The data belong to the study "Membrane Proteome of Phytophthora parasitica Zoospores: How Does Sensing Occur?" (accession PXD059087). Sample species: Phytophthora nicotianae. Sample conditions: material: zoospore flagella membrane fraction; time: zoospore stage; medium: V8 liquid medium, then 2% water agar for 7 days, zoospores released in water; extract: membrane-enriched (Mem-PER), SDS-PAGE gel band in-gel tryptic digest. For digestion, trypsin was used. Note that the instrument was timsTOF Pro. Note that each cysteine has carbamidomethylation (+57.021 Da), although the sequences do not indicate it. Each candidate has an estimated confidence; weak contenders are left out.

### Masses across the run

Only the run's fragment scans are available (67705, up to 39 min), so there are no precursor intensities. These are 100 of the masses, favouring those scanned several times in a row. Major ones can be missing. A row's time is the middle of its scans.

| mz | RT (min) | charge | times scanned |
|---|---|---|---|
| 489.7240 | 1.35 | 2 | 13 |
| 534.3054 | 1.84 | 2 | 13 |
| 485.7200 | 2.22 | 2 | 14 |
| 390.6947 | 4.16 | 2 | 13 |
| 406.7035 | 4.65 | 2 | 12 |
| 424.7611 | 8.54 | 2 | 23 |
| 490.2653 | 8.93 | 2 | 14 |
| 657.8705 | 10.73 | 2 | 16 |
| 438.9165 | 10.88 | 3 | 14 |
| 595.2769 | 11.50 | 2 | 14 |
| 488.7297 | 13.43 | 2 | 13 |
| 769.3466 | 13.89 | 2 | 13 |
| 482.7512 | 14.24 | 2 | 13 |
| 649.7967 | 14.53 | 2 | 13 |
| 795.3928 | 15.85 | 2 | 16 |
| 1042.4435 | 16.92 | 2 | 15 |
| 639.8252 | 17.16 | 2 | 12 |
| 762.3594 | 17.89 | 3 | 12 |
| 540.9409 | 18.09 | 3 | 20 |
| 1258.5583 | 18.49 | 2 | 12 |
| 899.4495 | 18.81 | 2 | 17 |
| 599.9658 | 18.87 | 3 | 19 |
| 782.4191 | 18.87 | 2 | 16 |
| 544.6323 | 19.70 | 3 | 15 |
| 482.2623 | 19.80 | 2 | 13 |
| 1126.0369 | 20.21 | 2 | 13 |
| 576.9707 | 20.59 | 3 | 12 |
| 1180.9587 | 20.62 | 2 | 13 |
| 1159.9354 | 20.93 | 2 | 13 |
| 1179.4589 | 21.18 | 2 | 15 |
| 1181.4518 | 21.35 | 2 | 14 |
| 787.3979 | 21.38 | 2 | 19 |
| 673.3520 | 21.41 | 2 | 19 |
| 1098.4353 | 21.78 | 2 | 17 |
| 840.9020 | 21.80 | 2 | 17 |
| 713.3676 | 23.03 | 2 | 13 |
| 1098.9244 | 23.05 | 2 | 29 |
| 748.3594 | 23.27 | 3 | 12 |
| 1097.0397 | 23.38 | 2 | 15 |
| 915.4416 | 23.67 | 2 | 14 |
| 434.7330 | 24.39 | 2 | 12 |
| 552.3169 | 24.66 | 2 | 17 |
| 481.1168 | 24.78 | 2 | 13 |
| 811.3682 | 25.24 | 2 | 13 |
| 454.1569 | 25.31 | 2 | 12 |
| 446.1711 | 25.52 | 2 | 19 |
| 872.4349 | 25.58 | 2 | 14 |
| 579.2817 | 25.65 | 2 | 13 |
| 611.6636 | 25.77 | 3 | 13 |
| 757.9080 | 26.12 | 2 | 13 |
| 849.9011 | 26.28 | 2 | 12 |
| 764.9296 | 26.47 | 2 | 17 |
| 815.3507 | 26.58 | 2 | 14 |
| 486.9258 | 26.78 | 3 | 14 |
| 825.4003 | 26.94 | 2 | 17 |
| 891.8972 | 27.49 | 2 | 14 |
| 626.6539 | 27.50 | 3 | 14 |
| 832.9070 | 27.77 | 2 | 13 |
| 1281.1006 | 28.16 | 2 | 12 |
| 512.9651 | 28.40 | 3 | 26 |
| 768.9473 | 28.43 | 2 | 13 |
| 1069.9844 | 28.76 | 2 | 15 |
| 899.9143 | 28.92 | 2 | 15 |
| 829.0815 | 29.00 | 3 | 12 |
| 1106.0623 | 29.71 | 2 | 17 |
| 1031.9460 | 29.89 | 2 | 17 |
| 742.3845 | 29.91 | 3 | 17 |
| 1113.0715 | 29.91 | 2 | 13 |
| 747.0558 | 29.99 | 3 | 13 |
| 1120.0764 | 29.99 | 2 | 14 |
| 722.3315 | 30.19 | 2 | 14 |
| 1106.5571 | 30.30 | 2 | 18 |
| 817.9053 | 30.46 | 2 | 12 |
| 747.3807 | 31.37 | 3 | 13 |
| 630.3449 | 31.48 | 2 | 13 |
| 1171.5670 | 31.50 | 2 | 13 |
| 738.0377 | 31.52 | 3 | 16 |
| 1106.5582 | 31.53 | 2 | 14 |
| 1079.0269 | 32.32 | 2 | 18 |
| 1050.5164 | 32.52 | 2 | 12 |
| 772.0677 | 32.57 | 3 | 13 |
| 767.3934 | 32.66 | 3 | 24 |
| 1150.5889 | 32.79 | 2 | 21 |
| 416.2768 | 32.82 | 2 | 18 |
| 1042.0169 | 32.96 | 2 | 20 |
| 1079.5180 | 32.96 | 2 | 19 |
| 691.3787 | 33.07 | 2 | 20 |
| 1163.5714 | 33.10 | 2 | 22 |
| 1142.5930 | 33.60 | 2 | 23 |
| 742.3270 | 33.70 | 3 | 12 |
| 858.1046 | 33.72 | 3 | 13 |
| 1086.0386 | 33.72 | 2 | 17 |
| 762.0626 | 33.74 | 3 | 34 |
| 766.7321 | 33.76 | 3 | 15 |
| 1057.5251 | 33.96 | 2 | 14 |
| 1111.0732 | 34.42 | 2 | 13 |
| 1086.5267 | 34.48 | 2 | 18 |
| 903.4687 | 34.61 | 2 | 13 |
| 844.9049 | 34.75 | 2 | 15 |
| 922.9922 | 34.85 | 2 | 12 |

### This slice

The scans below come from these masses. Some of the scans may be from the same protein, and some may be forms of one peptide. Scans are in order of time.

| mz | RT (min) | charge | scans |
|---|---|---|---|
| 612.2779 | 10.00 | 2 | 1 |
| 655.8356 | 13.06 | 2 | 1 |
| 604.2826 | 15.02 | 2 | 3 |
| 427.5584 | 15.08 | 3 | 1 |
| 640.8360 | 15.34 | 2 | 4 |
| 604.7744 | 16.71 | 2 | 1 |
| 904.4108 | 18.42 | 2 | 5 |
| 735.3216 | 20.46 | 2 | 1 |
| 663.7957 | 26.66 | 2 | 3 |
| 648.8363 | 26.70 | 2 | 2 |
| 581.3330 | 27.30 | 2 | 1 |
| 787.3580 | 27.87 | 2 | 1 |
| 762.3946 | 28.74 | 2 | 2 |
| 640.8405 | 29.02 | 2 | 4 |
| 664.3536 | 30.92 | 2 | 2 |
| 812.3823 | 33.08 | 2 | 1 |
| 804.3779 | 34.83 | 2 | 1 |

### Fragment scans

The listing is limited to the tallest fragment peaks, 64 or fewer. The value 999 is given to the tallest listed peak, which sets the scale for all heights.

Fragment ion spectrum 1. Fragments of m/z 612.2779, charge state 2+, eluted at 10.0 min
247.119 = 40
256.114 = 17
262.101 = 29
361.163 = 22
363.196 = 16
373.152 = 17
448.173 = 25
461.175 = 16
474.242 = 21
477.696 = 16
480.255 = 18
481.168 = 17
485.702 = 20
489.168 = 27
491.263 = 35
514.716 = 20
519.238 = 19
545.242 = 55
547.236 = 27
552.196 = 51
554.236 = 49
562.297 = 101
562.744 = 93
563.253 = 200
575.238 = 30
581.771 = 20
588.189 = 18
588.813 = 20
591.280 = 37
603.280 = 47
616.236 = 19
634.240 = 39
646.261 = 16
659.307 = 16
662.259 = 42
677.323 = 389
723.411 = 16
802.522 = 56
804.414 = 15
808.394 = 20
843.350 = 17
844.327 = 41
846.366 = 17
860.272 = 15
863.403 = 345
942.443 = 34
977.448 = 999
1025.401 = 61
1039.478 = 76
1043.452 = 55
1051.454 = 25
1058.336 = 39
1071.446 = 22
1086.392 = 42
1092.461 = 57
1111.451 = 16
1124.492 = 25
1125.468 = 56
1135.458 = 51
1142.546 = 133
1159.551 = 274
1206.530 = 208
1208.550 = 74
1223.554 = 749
Candidate sequences:
- VM[+15.9949]NWDAQTSR	very strong
Protein: Beta-galactosidase (L914_09199, W2NB21)
Labelled peaks: y8 977.448 | precursor 1223.554 | y6 677.323 | y7 863.403 | y5 562.297 | y9^2 562.744 | y9-NH3^2 554.236 | precursor-H2O^2 603.280 | b5 662.259 | b7-NH3 844.327 | y4 491.263 | b4 547.236 | y9 1124.492 | a4 519.238 | internal WDA 373.152 | b7-H2O 843.350 | y6-H2O 659.307 | y3 363.196

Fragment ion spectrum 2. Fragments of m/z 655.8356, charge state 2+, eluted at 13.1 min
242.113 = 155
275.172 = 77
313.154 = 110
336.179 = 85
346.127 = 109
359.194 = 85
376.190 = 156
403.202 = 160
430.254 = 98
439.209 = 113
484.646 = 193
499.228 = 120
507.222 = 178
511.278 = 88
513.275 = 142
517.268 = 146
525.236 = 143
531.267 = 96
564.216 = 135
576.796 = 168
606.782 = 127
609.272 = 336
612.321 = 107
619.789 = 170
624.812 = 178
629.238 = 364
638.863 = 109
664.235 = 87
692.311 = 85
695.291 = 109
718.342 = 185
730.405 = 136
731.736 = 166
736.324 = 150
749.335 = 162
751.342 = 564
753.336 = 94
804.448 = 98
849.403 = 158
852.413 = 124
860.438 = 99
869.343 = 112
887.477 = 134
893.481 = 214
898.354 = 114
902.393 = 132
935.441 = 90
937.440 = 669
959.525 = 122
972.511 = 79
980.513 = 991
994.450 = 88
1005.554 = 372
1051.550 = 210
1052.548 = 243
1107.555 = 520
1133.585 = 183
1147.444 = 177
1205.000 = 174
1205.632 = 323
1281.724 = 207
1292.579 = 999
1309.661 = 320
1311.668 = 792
Candidate sequences:
- SATASYQVEGAVK	very strong
Protein: Beta-galactosidase (L914_09199, W2NB21)
Labelled peaks: y9 980.513 | b9 937.440 | y12-H2O 1205.632 | y10+i 1052.548 | y8 893.481 | y10 1051.550 | y11^2 576.796 | b3-H2O 242.113 | y10-H2O^2 517.268 | y7 730.405 | b4-H2O 313.154 | y12^2 612.321 | b10 994.450

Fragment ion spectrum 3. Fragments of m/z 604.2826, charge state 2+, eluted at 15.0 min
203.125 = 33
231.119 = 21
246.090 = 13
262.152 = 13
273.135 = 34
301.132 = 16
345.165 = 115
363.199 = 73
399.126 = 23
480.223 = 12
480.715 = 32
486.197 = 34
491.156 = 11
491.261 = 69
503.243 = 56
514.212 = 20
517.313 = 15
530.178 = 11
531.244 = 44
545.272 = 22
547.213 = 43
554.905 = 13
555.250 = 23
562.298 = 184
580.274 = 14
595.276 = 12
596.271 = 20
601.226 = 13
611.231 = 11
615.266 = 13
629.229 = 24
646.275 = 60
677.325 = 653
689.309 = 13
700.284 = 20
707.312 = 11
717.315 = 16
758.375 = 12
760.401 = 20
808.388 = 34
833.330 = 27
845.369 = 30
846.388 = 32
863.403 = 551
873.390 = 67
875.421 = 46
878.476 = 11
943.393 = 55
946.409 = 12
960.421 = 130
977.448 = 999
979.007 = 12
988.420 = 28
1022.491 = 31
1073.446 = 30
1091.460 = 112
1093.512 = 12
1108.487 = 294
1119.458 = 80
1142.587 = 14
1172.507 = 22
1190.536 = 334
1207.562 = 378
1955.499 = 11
Compared with scan 1, this peptide measures about 15.99 Da lighter. Shared peaks include scan 1's y3, y4, y5, y6, y7 and y8. Moved by the same mass: scan 1's b4 to 531.244, b5 to 646.275, y9 to 1108.487.
Candidate sequences:
- VMNWDAQTSR	very strong
Protein: Beta-galactosidase (L914_09199, W2NB21)
Labelled peaks: y8 977.448 | y6 677.325 | y7 863.403 | precursor 1207.562 | y9 1108.487 | y5 562.298 | y8-NH3 960.421 | b3 345.165 | y9-NH3 1091.460 | y3 363.199 | y4 491.261 | b5 646.275 | a4 503.243 | b4 531.244 | y5-NH3^2 273.135 | a2 203.125 | y8-NH3^2 480.715 | y7-NH3 846.388 | b7 845.369 | b5-NH3 629.229 | y5-NH3 545.272 | b2 231.119 | b4-NH3 514.212 | b6-NH3 700.284 | internal NW 301.132 | b6 717.315 | y2 262.152 | internal MN 246.090 | a6 689.309 | precursor-H2O^2 595.276 | y8-H2O^2 480.223 | b8 946.409

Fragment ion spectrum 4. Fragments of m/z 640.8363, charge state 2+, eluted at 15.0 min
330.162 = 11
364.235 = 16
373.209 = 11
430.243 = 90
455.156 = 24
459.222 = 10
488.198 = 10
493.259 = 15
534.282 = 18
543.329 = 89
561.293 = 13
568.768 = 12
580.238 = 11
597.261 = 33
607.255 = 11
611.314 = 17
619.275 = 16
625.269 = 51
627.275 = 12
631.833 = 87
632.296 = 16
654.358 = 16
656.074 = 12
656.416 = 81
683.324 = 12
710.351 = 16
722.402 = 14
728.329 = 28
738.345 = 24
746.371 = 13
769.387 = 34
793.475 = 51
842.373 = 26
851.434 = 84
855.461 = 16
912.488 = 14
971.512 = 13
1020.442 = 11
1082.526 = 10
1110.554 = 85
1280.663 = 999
Candidate sequences:
- AVDDSHIIPGTR	strong
Protein: Beta-galactosidase (L914_09199, W2NB21)
Labelled peaks: precursor 1280.663 | y4 430.243 | y5 543.329 | precursor-H2O^2 631.833 | y10 1110.554 | b8 851.434 | y6 656.416 | b6 625.269 | y7 793.475 | b7 738.345 | internal DDSH 455.156 | a7 710.351 | internal HII 364.235 | b6-H2O 607.255 | b5 488.198

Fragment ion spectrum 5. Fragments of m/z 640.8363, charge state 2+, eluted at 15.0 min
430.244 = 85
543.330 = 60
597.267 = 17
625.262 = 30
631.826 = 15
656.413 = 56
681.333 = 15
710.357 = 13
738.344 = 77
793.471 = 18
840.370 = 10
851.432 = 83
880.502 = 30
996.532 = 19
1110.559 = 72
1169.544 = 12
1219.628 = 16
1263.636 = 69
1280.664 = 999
Same precursor as scan 4 and at about the same time. Recurring here: scan 4's b6, b7, b8, y4, y5, y6, y7 and y10.
Candidate sequences:
- AVDDSHIIPGTR	very strong
Protein: Beta-galactosidase (L914_09199, W2NB21)
Labelled peaks: precursor 1280.664 | y4 430.244 | b8 851.432 | b7 738.344 | y10 1110.559 | y5 543.330 | y6 656.413 | b6 625.262 | y8 880.502 | y7 793.471 | a6 597.267 | precursor-H2O^2 631.826

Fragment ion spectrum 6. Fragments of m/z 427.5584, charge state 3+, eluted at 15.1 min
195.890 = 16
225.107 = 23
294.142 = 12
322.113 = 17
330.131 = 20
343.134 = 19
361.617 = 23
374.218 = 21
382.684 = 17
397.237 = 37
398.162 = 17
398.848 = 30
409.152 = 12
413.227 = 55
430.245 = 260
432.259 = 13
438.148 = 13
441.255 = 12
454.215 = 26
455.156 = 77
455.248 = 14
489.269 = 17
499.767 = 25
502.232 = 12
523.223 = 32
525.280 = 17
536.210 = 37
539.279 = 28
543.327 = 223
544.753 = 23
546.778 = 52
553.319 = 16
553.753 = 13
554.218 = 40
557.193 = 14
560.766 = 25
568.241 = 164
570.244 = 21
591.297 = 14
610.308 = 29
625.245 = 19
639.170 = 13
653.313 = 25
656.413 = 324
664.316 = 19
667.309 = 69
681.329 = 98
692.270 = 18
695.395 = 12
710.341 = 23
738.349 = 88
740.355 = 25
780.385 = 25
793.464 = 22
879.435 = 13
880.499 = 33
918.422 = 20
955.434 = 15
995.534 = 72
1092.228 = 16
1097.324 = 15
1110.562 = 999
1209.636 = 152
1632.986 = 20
Same neutral mass as scan 4, in a different charge state and at about the same time. The peaks in common include scan 4's b7, y4, y5, y6, y7 and y10.
Candidate sequences:
- AVDDSHIIPGTR	very strong
Protein: Beta-galactosidase (L914_09199, W2NB21)
Labelled peaks: y10 1110.562 | y6 656.413 | y4 430.245 | y5 543.327 | y11 1209.636 | b7 738.349 | internal DDSH 455.156 | y9 995.534 | y10-H2O^2 546.778 | y7^2 397.237 | y8 880.499 | y7 793.464 | internal VDD 330.131 | y9-H2O^2 489.269

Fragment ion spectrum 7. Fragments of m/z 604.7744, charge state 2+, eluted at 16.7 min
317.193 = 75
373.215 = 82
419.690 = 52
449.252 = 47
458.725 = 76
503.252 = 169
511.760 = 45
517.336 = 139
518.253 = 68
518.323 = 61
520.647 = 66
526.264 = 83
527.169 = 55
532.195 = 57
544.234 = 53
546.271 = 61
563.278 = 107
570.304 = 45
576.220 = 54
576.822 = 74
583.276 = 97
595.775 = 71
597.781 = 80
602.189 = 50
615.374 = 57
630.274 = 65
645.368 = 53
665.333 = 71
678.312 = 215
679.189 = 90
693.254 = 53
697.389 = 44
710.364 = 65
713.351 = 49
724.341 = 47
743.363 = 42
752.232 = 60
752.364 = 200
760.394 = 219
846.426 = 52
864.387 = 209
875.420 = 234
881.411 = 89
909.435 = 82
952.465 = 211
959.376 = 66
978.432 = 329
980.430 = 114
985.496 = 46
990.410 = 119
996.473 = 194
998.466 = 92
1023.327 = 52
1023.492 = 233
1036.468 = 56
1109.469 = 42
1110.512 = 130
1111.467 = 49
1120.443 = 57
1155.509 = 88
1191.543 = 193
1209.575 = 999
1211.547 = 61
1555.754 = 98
Relative to scan 3, this peptide measures about 0.98 Da heavier. Shifted by that mass: scan 3's y5 to 563.278, y6 to 678.312, y7 to 864.387, y8 to 978.432, y9 to 1109.469.
Candidate sequences:
- VMNWDAQ[+0.9840]TSR	strong
Protein: Beta-galactosidase (L914_09199, W2NB21)
Labelled peaks: y8 978.432 | y6 678.312 | y7 864.387 | y5 563.278 | precursor-H2O^2 595.775 | y9 1109.469

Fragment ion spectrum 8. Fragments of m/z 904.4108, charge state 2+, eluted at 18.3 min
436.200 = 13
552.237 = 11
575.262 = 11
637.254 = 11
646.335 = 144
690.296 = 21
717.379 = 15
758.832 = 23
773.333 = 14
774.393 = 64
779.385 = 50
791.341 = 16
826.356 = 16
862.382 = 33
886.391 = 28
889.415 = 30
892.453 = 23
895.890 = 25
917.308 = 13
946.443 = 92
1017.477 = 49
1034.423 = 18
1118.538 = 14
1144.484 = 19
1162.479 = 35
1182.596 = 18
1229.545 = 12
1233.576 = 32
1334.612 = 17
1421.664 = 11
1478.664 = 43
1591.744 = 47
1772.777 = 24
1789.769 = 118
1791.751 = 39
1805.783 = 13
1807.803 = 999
Candidate sequences:
- ESLGSTDTAGDGAPLTCR	very strong
Protein: Calcineurin B protein 2 (AM587_10009865, A0A0W8DNN0)
Labelled peaks: y5 646.335 | y9 946.443 | y7 774.393 | y10 1017.477 | y16 1591.744 | y15 1478.664 | b13 1162.479 | b9 862.382 | y12 1233.576 | y8 889.415 | precursor-NH3^2 895.890 | b7 690.296 | b13-H2O 1144.484 | b11 1034.423 | y13 1334.612 | b8 791.341 | y6 717.379 | b8-H2O 773.333 | y11 1118.538 | y3 436.200 | b6 575.262

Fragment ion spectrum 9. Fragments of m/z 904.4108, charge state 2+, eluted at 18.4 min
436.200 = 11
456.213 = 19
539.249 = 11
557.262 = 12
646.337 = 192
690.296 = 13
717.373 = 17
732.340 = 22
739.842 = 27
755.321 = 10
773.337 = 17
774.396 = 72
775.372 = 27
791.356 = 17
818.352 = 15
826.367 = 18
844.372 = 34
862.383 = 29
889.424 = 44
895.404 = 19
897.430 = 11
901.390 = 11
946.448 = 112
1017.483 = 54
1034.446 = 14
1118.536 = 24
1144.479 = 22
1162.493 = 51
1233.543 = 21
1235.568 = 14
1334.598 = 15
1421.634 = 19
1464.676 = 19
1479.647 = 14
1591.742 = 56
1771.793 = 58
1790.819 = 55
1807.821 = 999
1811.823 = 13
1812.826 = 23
The same precursor as scan 8 and at about the same time. Shared peaks include scan 8's y6, y7, y8, y9, y10, y11, y13 and y16.
Candidate sequences:
- ESLGSTDTAGDGAPLTCR	very strong
Protein: Calcineurin B protein 2 (AM587_10009865, A0A0W8DNN0)
Labelled peaks: precursor 1807.821 | y5 646.337 | y9 946.448 | y7 774.396 | y16 1591.742 | y10 1017.483 | b13 1162.493 | y8 889.424 | b9-H2O 844.372 | b9 862.383 | y15^2 739.842 | y11 1118.536 | b13-H2O 1144.479 | y12 1233.543 | precursor-H2O^2 895.404 | y14 1421.634 | b5-H2O 456.213 | b8-H2O 773.337 | y6 717.373 | b8 791.356 | y13 1334.598 | b11 1034.446 | b7 690.296 | b6-H2O 557.262 | y3 436.200 | b10-H2O 901.390

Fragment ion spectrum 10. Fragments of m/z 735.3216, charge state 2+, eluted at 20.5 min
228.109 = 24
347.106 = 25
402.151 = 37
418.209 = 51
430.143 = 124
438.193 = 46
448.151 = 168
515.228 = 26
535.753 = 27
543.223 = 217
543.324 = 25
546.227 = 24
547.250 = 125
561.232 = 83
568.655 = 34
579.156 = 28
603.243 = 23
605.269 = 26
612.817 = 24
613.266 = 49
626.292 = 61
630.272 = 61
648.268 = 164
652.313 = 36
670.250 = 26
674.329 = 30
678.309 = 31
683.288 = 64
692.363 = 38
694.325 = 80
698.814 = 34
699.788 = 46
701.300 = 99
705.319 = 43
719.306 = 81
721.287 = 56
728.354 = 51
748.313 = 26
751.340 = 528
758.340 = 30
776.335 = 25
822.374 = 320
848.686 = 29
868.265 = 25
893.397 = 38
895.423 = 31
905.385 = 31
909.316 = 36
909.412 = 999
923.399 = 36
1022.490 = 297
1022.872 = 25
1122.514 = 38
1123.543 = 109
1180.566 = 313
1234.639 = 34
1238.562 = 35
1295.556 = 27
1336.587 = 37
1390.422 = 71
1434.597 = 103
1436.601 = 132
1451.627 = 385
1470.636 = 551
Candidate sequences: no reliable match

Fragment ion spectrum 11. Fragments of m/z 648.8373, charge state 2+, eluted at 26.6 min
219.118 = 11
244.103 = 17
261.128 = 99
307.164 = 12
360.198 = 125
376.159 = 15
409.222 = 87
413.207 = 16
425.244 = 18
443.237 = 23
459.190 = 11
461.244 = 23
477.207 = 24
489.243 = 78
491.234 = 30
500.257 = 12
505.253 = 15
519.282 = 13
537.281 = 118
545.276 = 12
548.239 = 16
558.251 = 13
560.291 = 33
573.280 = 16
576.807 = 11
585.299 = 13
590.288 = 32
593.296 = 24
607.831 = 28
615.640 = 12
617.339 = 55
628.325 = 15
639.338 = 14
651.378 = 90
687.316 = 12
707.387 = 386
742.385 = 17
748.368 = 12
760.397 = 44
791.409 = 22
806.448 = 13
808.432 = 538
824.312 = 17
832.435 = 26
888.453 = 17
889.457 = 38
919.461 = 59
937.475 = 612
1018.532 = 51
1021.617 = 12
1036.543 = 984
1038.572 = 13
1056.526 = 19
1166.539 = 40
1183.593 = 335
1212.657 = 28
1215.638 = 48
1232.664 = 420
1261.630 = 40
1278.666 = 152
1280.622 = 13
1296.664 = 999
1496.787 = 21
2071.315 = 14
Candidate sequences:
- LM[+15.9949]VETGLQSFR	very strong
Protein: Beta-galactosidase (L914_09199, W2NB21)
Labelled peaks: precursor 1296.664 | y9 1036.543 | y8 937.475 | y7 808.432 | y6 707.387 | y10 1183.593 | b3 360.198 | y4 537.281 | b2 261.128 | y3 409.222 | b4 489.243 | y8-H2O 919.461 | y9-H2O 1018.532 | b7 760.397 | y10-NH3 1166.539 | b5 590.288 | internal M[+15.9949]VET 477.207 | a4 461.244 | y7-NH3 791.409 | b4-CH4SO 425.244 | b7-H2O 742.385 | b8 888.453

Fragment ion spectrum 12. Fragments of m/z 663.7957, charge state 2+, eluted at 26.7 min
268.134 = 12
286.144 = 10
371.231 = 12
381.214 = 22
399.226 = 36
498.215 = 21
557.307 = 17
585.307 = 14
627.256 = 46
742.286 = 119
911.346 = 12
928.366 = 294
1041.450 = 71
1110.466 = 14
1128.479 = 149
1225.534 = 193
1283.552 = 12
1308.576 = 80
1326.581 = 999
Candidate sequences:
- TPSIWDEYCR	very strong
Protein: Beta-galactosidase (L914_09199, W2NB21)
Labelled peaks: precursor 1326.581 | y6 928.366 | y9 1225.534 | y8 1128.479 | y5 742.286 | y7 1041.450 | y4 627.256 | b4 399.226 | b4-H2O 381.214 | y3 498.215 | a5 557.307 | b5 585.307 | y8-H2O 1110.466 | a4 371.231 | b3-H2O 268.134 | y6-NH3 911.346 | b3 286.144

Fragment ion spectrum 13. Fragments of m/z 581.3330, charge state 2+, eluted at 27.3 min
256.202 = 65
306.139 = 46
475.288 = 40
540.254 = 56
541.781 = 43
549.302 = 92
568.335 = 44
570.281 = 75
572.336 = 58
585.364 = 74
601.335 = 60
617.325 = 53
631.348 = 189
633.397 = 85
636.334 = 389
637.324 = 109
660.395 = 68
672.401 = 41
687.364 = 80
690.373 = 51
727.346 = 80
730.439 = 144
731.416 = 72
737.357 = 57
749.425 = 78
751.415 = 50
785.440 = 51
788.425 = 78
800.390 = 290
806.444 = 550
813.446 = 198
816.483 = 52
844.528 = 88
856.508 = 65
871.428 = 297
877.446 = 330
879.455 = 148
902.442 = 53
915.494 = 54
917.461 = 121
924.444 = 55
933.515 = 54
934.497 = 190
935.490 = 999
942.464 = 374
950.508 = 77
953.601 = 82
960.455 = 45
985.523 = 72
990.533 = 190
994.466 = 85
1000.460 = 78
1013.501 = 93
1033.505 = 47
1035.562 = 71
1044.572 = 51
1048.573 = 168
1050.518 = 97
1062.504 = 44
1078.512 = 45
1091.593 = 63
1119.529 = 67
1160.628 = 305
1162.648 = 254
Candidate sequences:
- ILEGLSSLSSR	very strong
Protein: Exosome complex component MTR3 (AM588_10003883, A0A0W8D9M9)
Labelled peaks: y9 935.490 | y8 806.444 | y6 636.334 | y10 1048.573 | y9-H2O 917.461 | y5 549.302 | y7 749.425 | y8-H2O 788.425 | y7-H2O 731.416 | precursor-H2O^2 572.336

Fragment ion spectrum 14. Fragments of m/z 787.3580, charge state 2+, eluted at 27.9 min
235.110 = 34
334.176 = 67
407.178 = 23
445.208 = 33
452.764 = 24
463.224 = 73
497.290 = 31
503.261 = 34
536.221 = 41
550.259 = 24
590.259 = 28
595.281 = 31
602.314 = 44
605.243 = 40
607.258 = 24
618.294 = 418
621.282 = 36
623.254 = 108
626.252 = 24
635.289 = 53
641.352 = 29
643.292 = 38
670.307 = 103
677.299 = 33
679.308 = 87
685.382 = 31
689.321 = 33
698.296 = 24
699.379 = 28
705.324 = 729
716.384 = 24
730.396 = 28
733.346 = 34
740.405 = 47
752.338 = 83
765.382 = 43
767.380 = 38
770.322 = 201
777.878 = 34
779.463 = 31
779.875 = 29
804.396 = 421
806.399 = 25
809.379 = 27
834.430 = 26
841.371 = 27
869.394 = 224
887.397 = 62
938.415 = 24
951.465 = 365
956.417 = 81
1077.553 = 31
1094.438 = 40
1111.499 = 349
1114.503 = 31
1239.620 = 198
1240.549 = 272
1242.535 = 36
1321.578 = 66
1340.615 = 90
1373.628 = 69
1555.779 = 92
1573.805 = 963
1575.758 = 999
Candidate sequences:
- AYVECFVSPENMK	very strong
Protein: Exosome complex component MTR3 (AM588_10003883, A0A0W8D9M9)
Labelled peaks: y6 705.324 | y7 804.396 | y5 618.294 | y8 951.465 | y9 1111.499 | y10 1240.549 | b7 869.394 | b6 770.322 | b5 623.254 | y11^2 670.307 | b8 956.417 | b4 463.224 | b3 334.176 | y11-H2O 1321.578 | internal VECF 536.221 | b5-H2O 605.243 | b2 235.110 | b4-H2O 445.208 | b8-H2O 938.415 | internal CFV 407.178

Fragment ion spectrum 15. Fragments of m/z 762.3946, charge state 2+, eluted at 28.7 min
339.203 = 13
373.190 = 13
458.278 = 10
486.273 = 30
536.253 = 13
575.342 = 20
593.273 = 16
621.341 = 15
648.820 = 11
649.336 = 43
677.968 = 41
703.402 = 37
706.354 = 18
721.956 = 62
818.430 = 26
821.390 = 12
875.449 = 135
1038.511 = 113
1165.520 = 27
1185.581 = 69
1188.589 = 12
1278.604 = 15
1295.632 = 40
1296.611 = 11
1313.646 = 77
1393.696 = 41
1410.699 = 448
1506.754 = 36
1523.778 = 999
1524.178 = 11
Candidate sequences:
- LPQFYGDQSELVK	very strong
Protein: Beta-galactosidase (L914_09199, W2NB21)
Labelled peaks: precursor 1523.778 | y12 1410.699 | y8 875.449 | y9 1038.511 | y11 1313.646 | y10 1185.581 | b5 649.336 | y11-H2O 1295.632 | y6 703.402 | b4 486.273 | b10 1165.520 | y7 818.430 | y5 575.342 | b6 706.354 | internal PQFYG 593.273 | a5 621.341 | b11 1278.604 | internal PQF 373.190 | b3 339.203 | internal PQFY 536.253 | b7 821.390 | y11-NH3 1296.611 | a4 458.278

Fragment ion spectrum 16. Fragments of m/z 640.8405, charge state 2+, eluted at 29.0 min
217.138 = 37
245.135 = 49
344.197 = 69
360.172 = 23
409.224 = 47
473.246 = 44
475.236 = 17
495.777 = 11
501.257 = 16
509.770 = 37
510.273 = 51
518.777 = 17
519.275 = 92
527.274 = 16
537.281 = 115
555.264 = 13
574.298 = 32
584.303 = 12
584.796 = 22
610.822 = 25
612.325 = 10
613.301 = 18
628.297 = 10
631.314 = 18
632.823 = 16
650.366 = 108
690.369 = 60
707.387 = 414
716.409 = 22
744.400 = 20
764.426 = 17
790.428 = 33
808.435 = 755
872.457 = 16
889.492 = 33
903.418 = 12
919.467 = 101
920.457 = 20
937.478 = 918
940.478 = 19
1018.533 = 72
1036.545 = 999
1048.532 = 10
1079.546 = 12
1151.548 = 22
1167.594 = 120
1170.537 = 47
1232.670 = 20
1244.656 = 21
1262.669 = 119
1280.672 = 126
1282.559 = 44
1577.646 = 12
Relative to scan 11, this peptide measures about 15.99 Da lighter. The peaks in common include that scan's y3, y4, y6, y7, y8 and y9. Shifted by that mass: that scan's b2 to 245.135, b3 to 344.197, b4 to 473.246, b5 to 574.298, b7 to 744.400.
Candidate sequences:
- LMVETGLQSFR	very strong
Protein: Beta-galactosidase (L914_09199, W2NB21)
Labelled peaks: y9 1036.545 | y8 937.478 | y7 808.435 | y6 707.387 | precursor 1280.672 | y10 1167.594 | y4 537.281 | y5 650.366 | y8-H2O 919.467 | y4-H2O 519.275 | y9-H2O 1018.533 | b3 344.197 | y6-NH3 690.369 | b2 245.135 | y3 409.224 | b4 473.246 | a2 217.138 | y9-H2O^2 509.770 | y7-H2O 790.428 | b5 574.298 | a7 716.409 | b7 744.400 | y8-NH3 920.457 | b6-H2O 613.301 | b6 631.314 | y9^2 518.777 | b8 872.457 | y10^2 584.303

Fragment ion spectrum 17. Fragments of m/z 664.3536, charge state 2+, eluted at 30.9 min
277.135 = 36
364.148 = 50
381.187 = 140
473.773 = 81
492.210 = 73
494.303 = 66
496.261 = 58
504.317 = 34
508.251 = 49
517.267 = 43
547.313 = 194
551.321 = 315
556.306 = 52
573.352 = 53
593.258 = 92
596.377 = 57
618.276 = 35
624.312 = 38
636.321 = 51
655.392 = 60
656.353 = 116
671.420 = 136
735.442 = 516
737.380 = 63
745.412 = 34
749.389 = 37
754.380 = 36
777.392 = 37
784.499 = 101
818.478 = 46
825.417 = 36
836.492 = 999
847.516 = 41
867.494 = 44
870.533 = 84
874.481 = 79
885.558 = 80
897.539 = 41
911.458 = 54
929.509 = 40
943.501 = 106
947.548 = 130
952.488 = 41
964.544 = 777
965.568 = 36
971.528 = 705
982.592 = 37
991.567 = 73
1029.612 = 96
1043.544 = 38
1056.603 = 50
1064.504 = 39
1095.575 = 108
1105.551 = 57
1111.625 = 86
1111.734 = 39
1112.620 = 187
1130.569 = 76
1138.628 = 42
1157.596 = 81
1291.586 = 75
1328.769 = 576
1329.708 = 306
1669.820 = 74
Candidate sequences:
- SEFQTALGFTVK	very strong
Protein: Calcineurin B protein 2 (AM587_10009865, A0A0W8DNN0)
Labelled peaks: y8 836.492 | y9 964.544 | y7 735.442 | y5 551.321 | y10-H2O^2 547.313 | b5 593.258 | y10 1111.625 | y9-H2O^2 473.773 | b4 492.210 | y4 494.303 | y10^2 556.306 | b3 364.148 | y8-H2O 818.478 | b10-H2O 1064.504 | b7 777.392 | a7 749.389

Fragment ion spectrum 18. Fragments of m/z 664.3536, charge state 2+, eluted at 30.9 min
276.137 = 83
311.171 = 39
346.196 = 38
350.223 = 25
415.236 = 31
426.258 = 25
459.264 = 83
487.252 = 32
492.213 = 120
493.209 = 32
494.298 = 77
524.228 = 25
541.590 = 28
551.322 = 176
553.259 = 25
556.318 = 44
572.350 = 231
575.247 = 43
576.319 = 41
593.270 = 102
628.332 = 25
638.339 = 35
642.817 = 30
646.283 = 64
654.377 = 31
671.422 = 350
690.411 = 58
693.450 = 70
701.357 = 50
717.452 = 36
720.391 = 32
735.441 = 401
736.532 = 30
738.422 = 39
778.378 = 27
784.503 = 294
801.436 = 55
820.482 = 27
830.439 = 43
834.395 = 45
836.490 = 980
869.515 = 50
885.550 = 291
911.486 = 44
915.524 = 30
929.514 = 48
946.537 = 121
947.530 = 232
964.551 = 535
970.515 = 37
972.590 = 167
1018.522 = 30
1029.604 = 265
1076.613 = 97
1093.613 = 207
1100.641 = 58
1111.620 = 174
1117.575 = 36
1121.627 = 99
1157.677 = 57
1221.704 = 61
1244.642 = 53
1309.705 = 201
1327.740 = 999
Same precursor as scan 17 and at about the same time. Recurring here: scan 17's b4, y4, y5, y7, y8, y9, y10 and y10^2.
Candidate sequences:
- SEFQTALGFTVK	very strong
Protein: Calcineurin B protein 2 (AM587_10009865, A0A0W8DNN0)
Labelled peaks: y8 836.490 | y9 964.551 | y7 735.441 | y9-NH3 947.530 | y10-H2O 1093.613 | y5 551.322 | y10 1111.620 | y9-H2O 946.537 | b4 492.213 | internal FQ 276.137 | y4 494.298 | b6-H2O 646.283 | b8 834.395 | y10^2 556.318 | b5-H2O 575.247

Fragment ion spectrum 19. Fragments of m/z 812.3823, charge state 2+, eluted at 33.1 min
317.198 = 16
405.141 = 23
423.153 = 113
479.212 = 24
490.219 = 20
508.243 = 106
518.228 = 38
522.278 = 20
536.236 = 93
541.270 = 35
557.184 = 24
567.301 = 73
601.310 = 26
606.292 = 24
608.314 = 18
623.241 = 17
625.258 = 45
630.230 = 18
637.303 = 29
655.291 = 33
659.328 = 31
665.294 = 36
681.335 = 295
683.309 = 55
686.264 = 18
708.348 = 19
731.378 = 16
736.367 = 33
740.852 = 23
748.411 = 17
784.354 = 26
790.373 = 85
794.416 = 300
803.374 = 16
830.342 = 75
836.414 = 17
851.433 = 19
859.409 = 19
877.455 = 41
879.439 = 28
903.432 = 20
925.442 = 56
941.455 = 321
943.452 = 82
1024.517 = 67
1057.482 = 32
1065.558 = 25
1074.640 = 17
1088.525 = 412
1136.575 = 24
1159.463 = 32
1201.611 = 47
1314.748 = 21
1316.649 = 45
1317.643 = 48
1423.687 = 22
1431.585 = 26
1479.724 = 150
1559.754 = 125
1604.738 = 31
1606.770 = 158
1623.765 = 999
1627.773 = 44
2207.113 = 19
Candidate sequences:
- GSYDLFM[+15.9949]LNSYAAR	very strong
Protein: Beta-galactosidase (L914_09199, W2NB21)
Labelled peaks: precursor 1623.765 | y9 1088.525 | y8 941.455 | y7 794.416 | y6 681.335 | y12 1479.724 | b4 423.153 | a5 508.243 | b5 536.236 | b7 830.342 | y5 567.301 | b6 683.309 | y11+i 1317.643 | y10 1201.611 | y11 1316.649 | y8-CH4SO 877.455 | b5-H2O 518.228 | b6-H2O 665.294 | b9 1057.482 | y10^2 601.310 | b4-H2O 405.141 | precursor-H2O^2 803.374 | y3 317.198

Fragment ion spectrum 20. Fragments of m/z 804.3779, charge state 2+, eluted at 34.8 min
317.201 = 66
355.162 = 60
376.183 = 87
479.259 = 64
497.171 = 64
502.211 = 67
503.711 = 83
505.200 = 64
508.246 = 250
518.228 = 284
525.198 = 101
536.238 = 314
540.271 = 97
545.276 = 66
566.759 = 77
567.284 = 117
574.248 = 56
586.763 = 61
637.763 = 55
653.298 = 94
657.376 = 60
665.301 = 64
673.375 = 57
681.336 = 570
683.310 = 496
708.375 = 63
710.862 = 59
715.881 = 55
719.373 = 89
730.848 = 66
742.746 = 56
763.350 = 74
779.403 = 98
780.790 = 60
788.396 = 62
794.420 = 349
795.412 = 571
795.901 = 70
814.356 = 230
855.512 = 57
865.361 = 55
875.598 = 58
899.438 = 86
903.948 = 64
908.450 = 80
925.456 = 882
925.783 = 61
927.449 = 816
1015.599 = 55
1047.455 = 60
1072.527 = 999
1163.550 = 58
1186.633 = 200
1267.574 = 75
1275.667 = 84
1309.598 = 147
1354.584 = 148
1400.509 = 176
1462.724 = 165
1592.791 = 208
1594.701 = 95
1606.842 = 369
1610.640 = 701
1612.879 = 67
Compared with scan 19, this peptide measures about 16.01 Da lighter. The peaks in common include that scan's b5, b6, y3, y6 and y7. Shifted by that mass: scan 19's y8 to 925.456, y9 to 1072.527.
Candidate sequences:
- GSYDLFMLNSYAAR	strong
Protein: Beta-galactosidase (L914_09199, W2NB21)
Labelled peaks: y9 1072.527 | y8 925.456 | b8 927.449 | y6 681.336 | b6 683.310 | y7 794.420 | b5 536.238 | b5-H2O 518.228 | a5 508.246 | b7 814.356 | y5 567.284 | a8 899.438 | y8-NH3 908.450 | y3 317.201 | b6-H2O 665.301

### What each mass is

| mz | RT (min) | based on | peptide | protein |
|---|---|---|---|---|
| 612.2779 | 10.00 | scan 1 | VM[+15.9949]NWDAQTSR | Beta-galactosidase (W2NB21) |
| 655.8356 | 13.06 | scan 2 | SATASYQVEGAVK | Beta-galactosidase (W2NB21) |
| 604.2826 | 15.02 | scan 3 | VMNWDAQTSR | Beta-galactosidase (W2NB21) |
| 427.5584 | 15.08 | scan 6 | AVDDSHIIPGTR | Beta-galactosidase (W2NB21) |
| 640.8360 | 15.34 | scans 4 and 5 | AVDDSHIIPGTR | Beta-galactosidase (W2NB21) |
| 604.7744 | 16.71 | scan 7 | VMNWDAQ[+0.9840]TSR | Beta-galactosidase (W2NB21) |
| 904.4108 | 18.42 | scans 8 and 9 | ESLGSTDTAGDGAPLTCR | Calcineurin B protein 2 (A0A0W8DNN0) |
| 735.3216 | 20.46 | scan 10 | no label | - |
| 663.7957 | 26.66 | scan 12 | TPSIWDEYCR | Beta-galactosidase (W2NB21) |
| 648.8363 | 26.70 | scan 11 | LM[+15.9949]VETGLQSFR | Beta-galactosidase (W2NB21) |
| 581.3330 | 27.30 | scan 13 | ILEGLSSLSSR | Exosome complex component MTR3 (A0A0W8D9M9) |
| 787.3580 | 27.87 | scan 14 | AYVECFVSPENMK | Exosome complex component MTR3 (A0A0W8D9M9) |
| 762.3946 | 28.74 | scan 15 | LPQFYGDQSELVK | Beta-galactosidase (W2NB21) |
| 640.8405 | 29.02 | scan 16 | LMVETGLQSFR | Beta-galactosidase (W2NB21) |
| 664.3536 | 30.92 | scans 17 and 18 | SEFQTALGFTVK | Calcineurin B protein 2 (A0A0W8DNN0) |
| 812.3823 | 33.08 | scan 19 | GSYDLFM[+15.9949]LNSYAAR | Beta-galactosidase (W2NB21) |
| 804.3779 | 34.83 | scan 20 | GSYDLFMLNSYAAR | Beta-galactosidase (W2NB21) |

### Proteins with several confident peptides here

- Scans 1, 2, 3, 4, 5, 6, 7, 11, 12, 15, 16, 19 and 20: 7 peptides of Beta-galactosidase (L914_09199, W2NB21). These scans cover residues 35-47, 52-61, 85-95, 103-112, 304-330 and 356-367 of its 566 residues.
- Scans 8, 9, 17 and 18: 2 peptides of Calcineurin B protein 2 (AM587_10009865, A0A0W8DNN0). These scans cover residues 10-27 and 70-81 of its 247 residues.
- Scans 13 and 14: 2 peptides of Exosome complex component MTR3 (AM588_10003883, A0A0W8D9M9). These scans cover residues 281-291 and 453-465 of its 591 residues.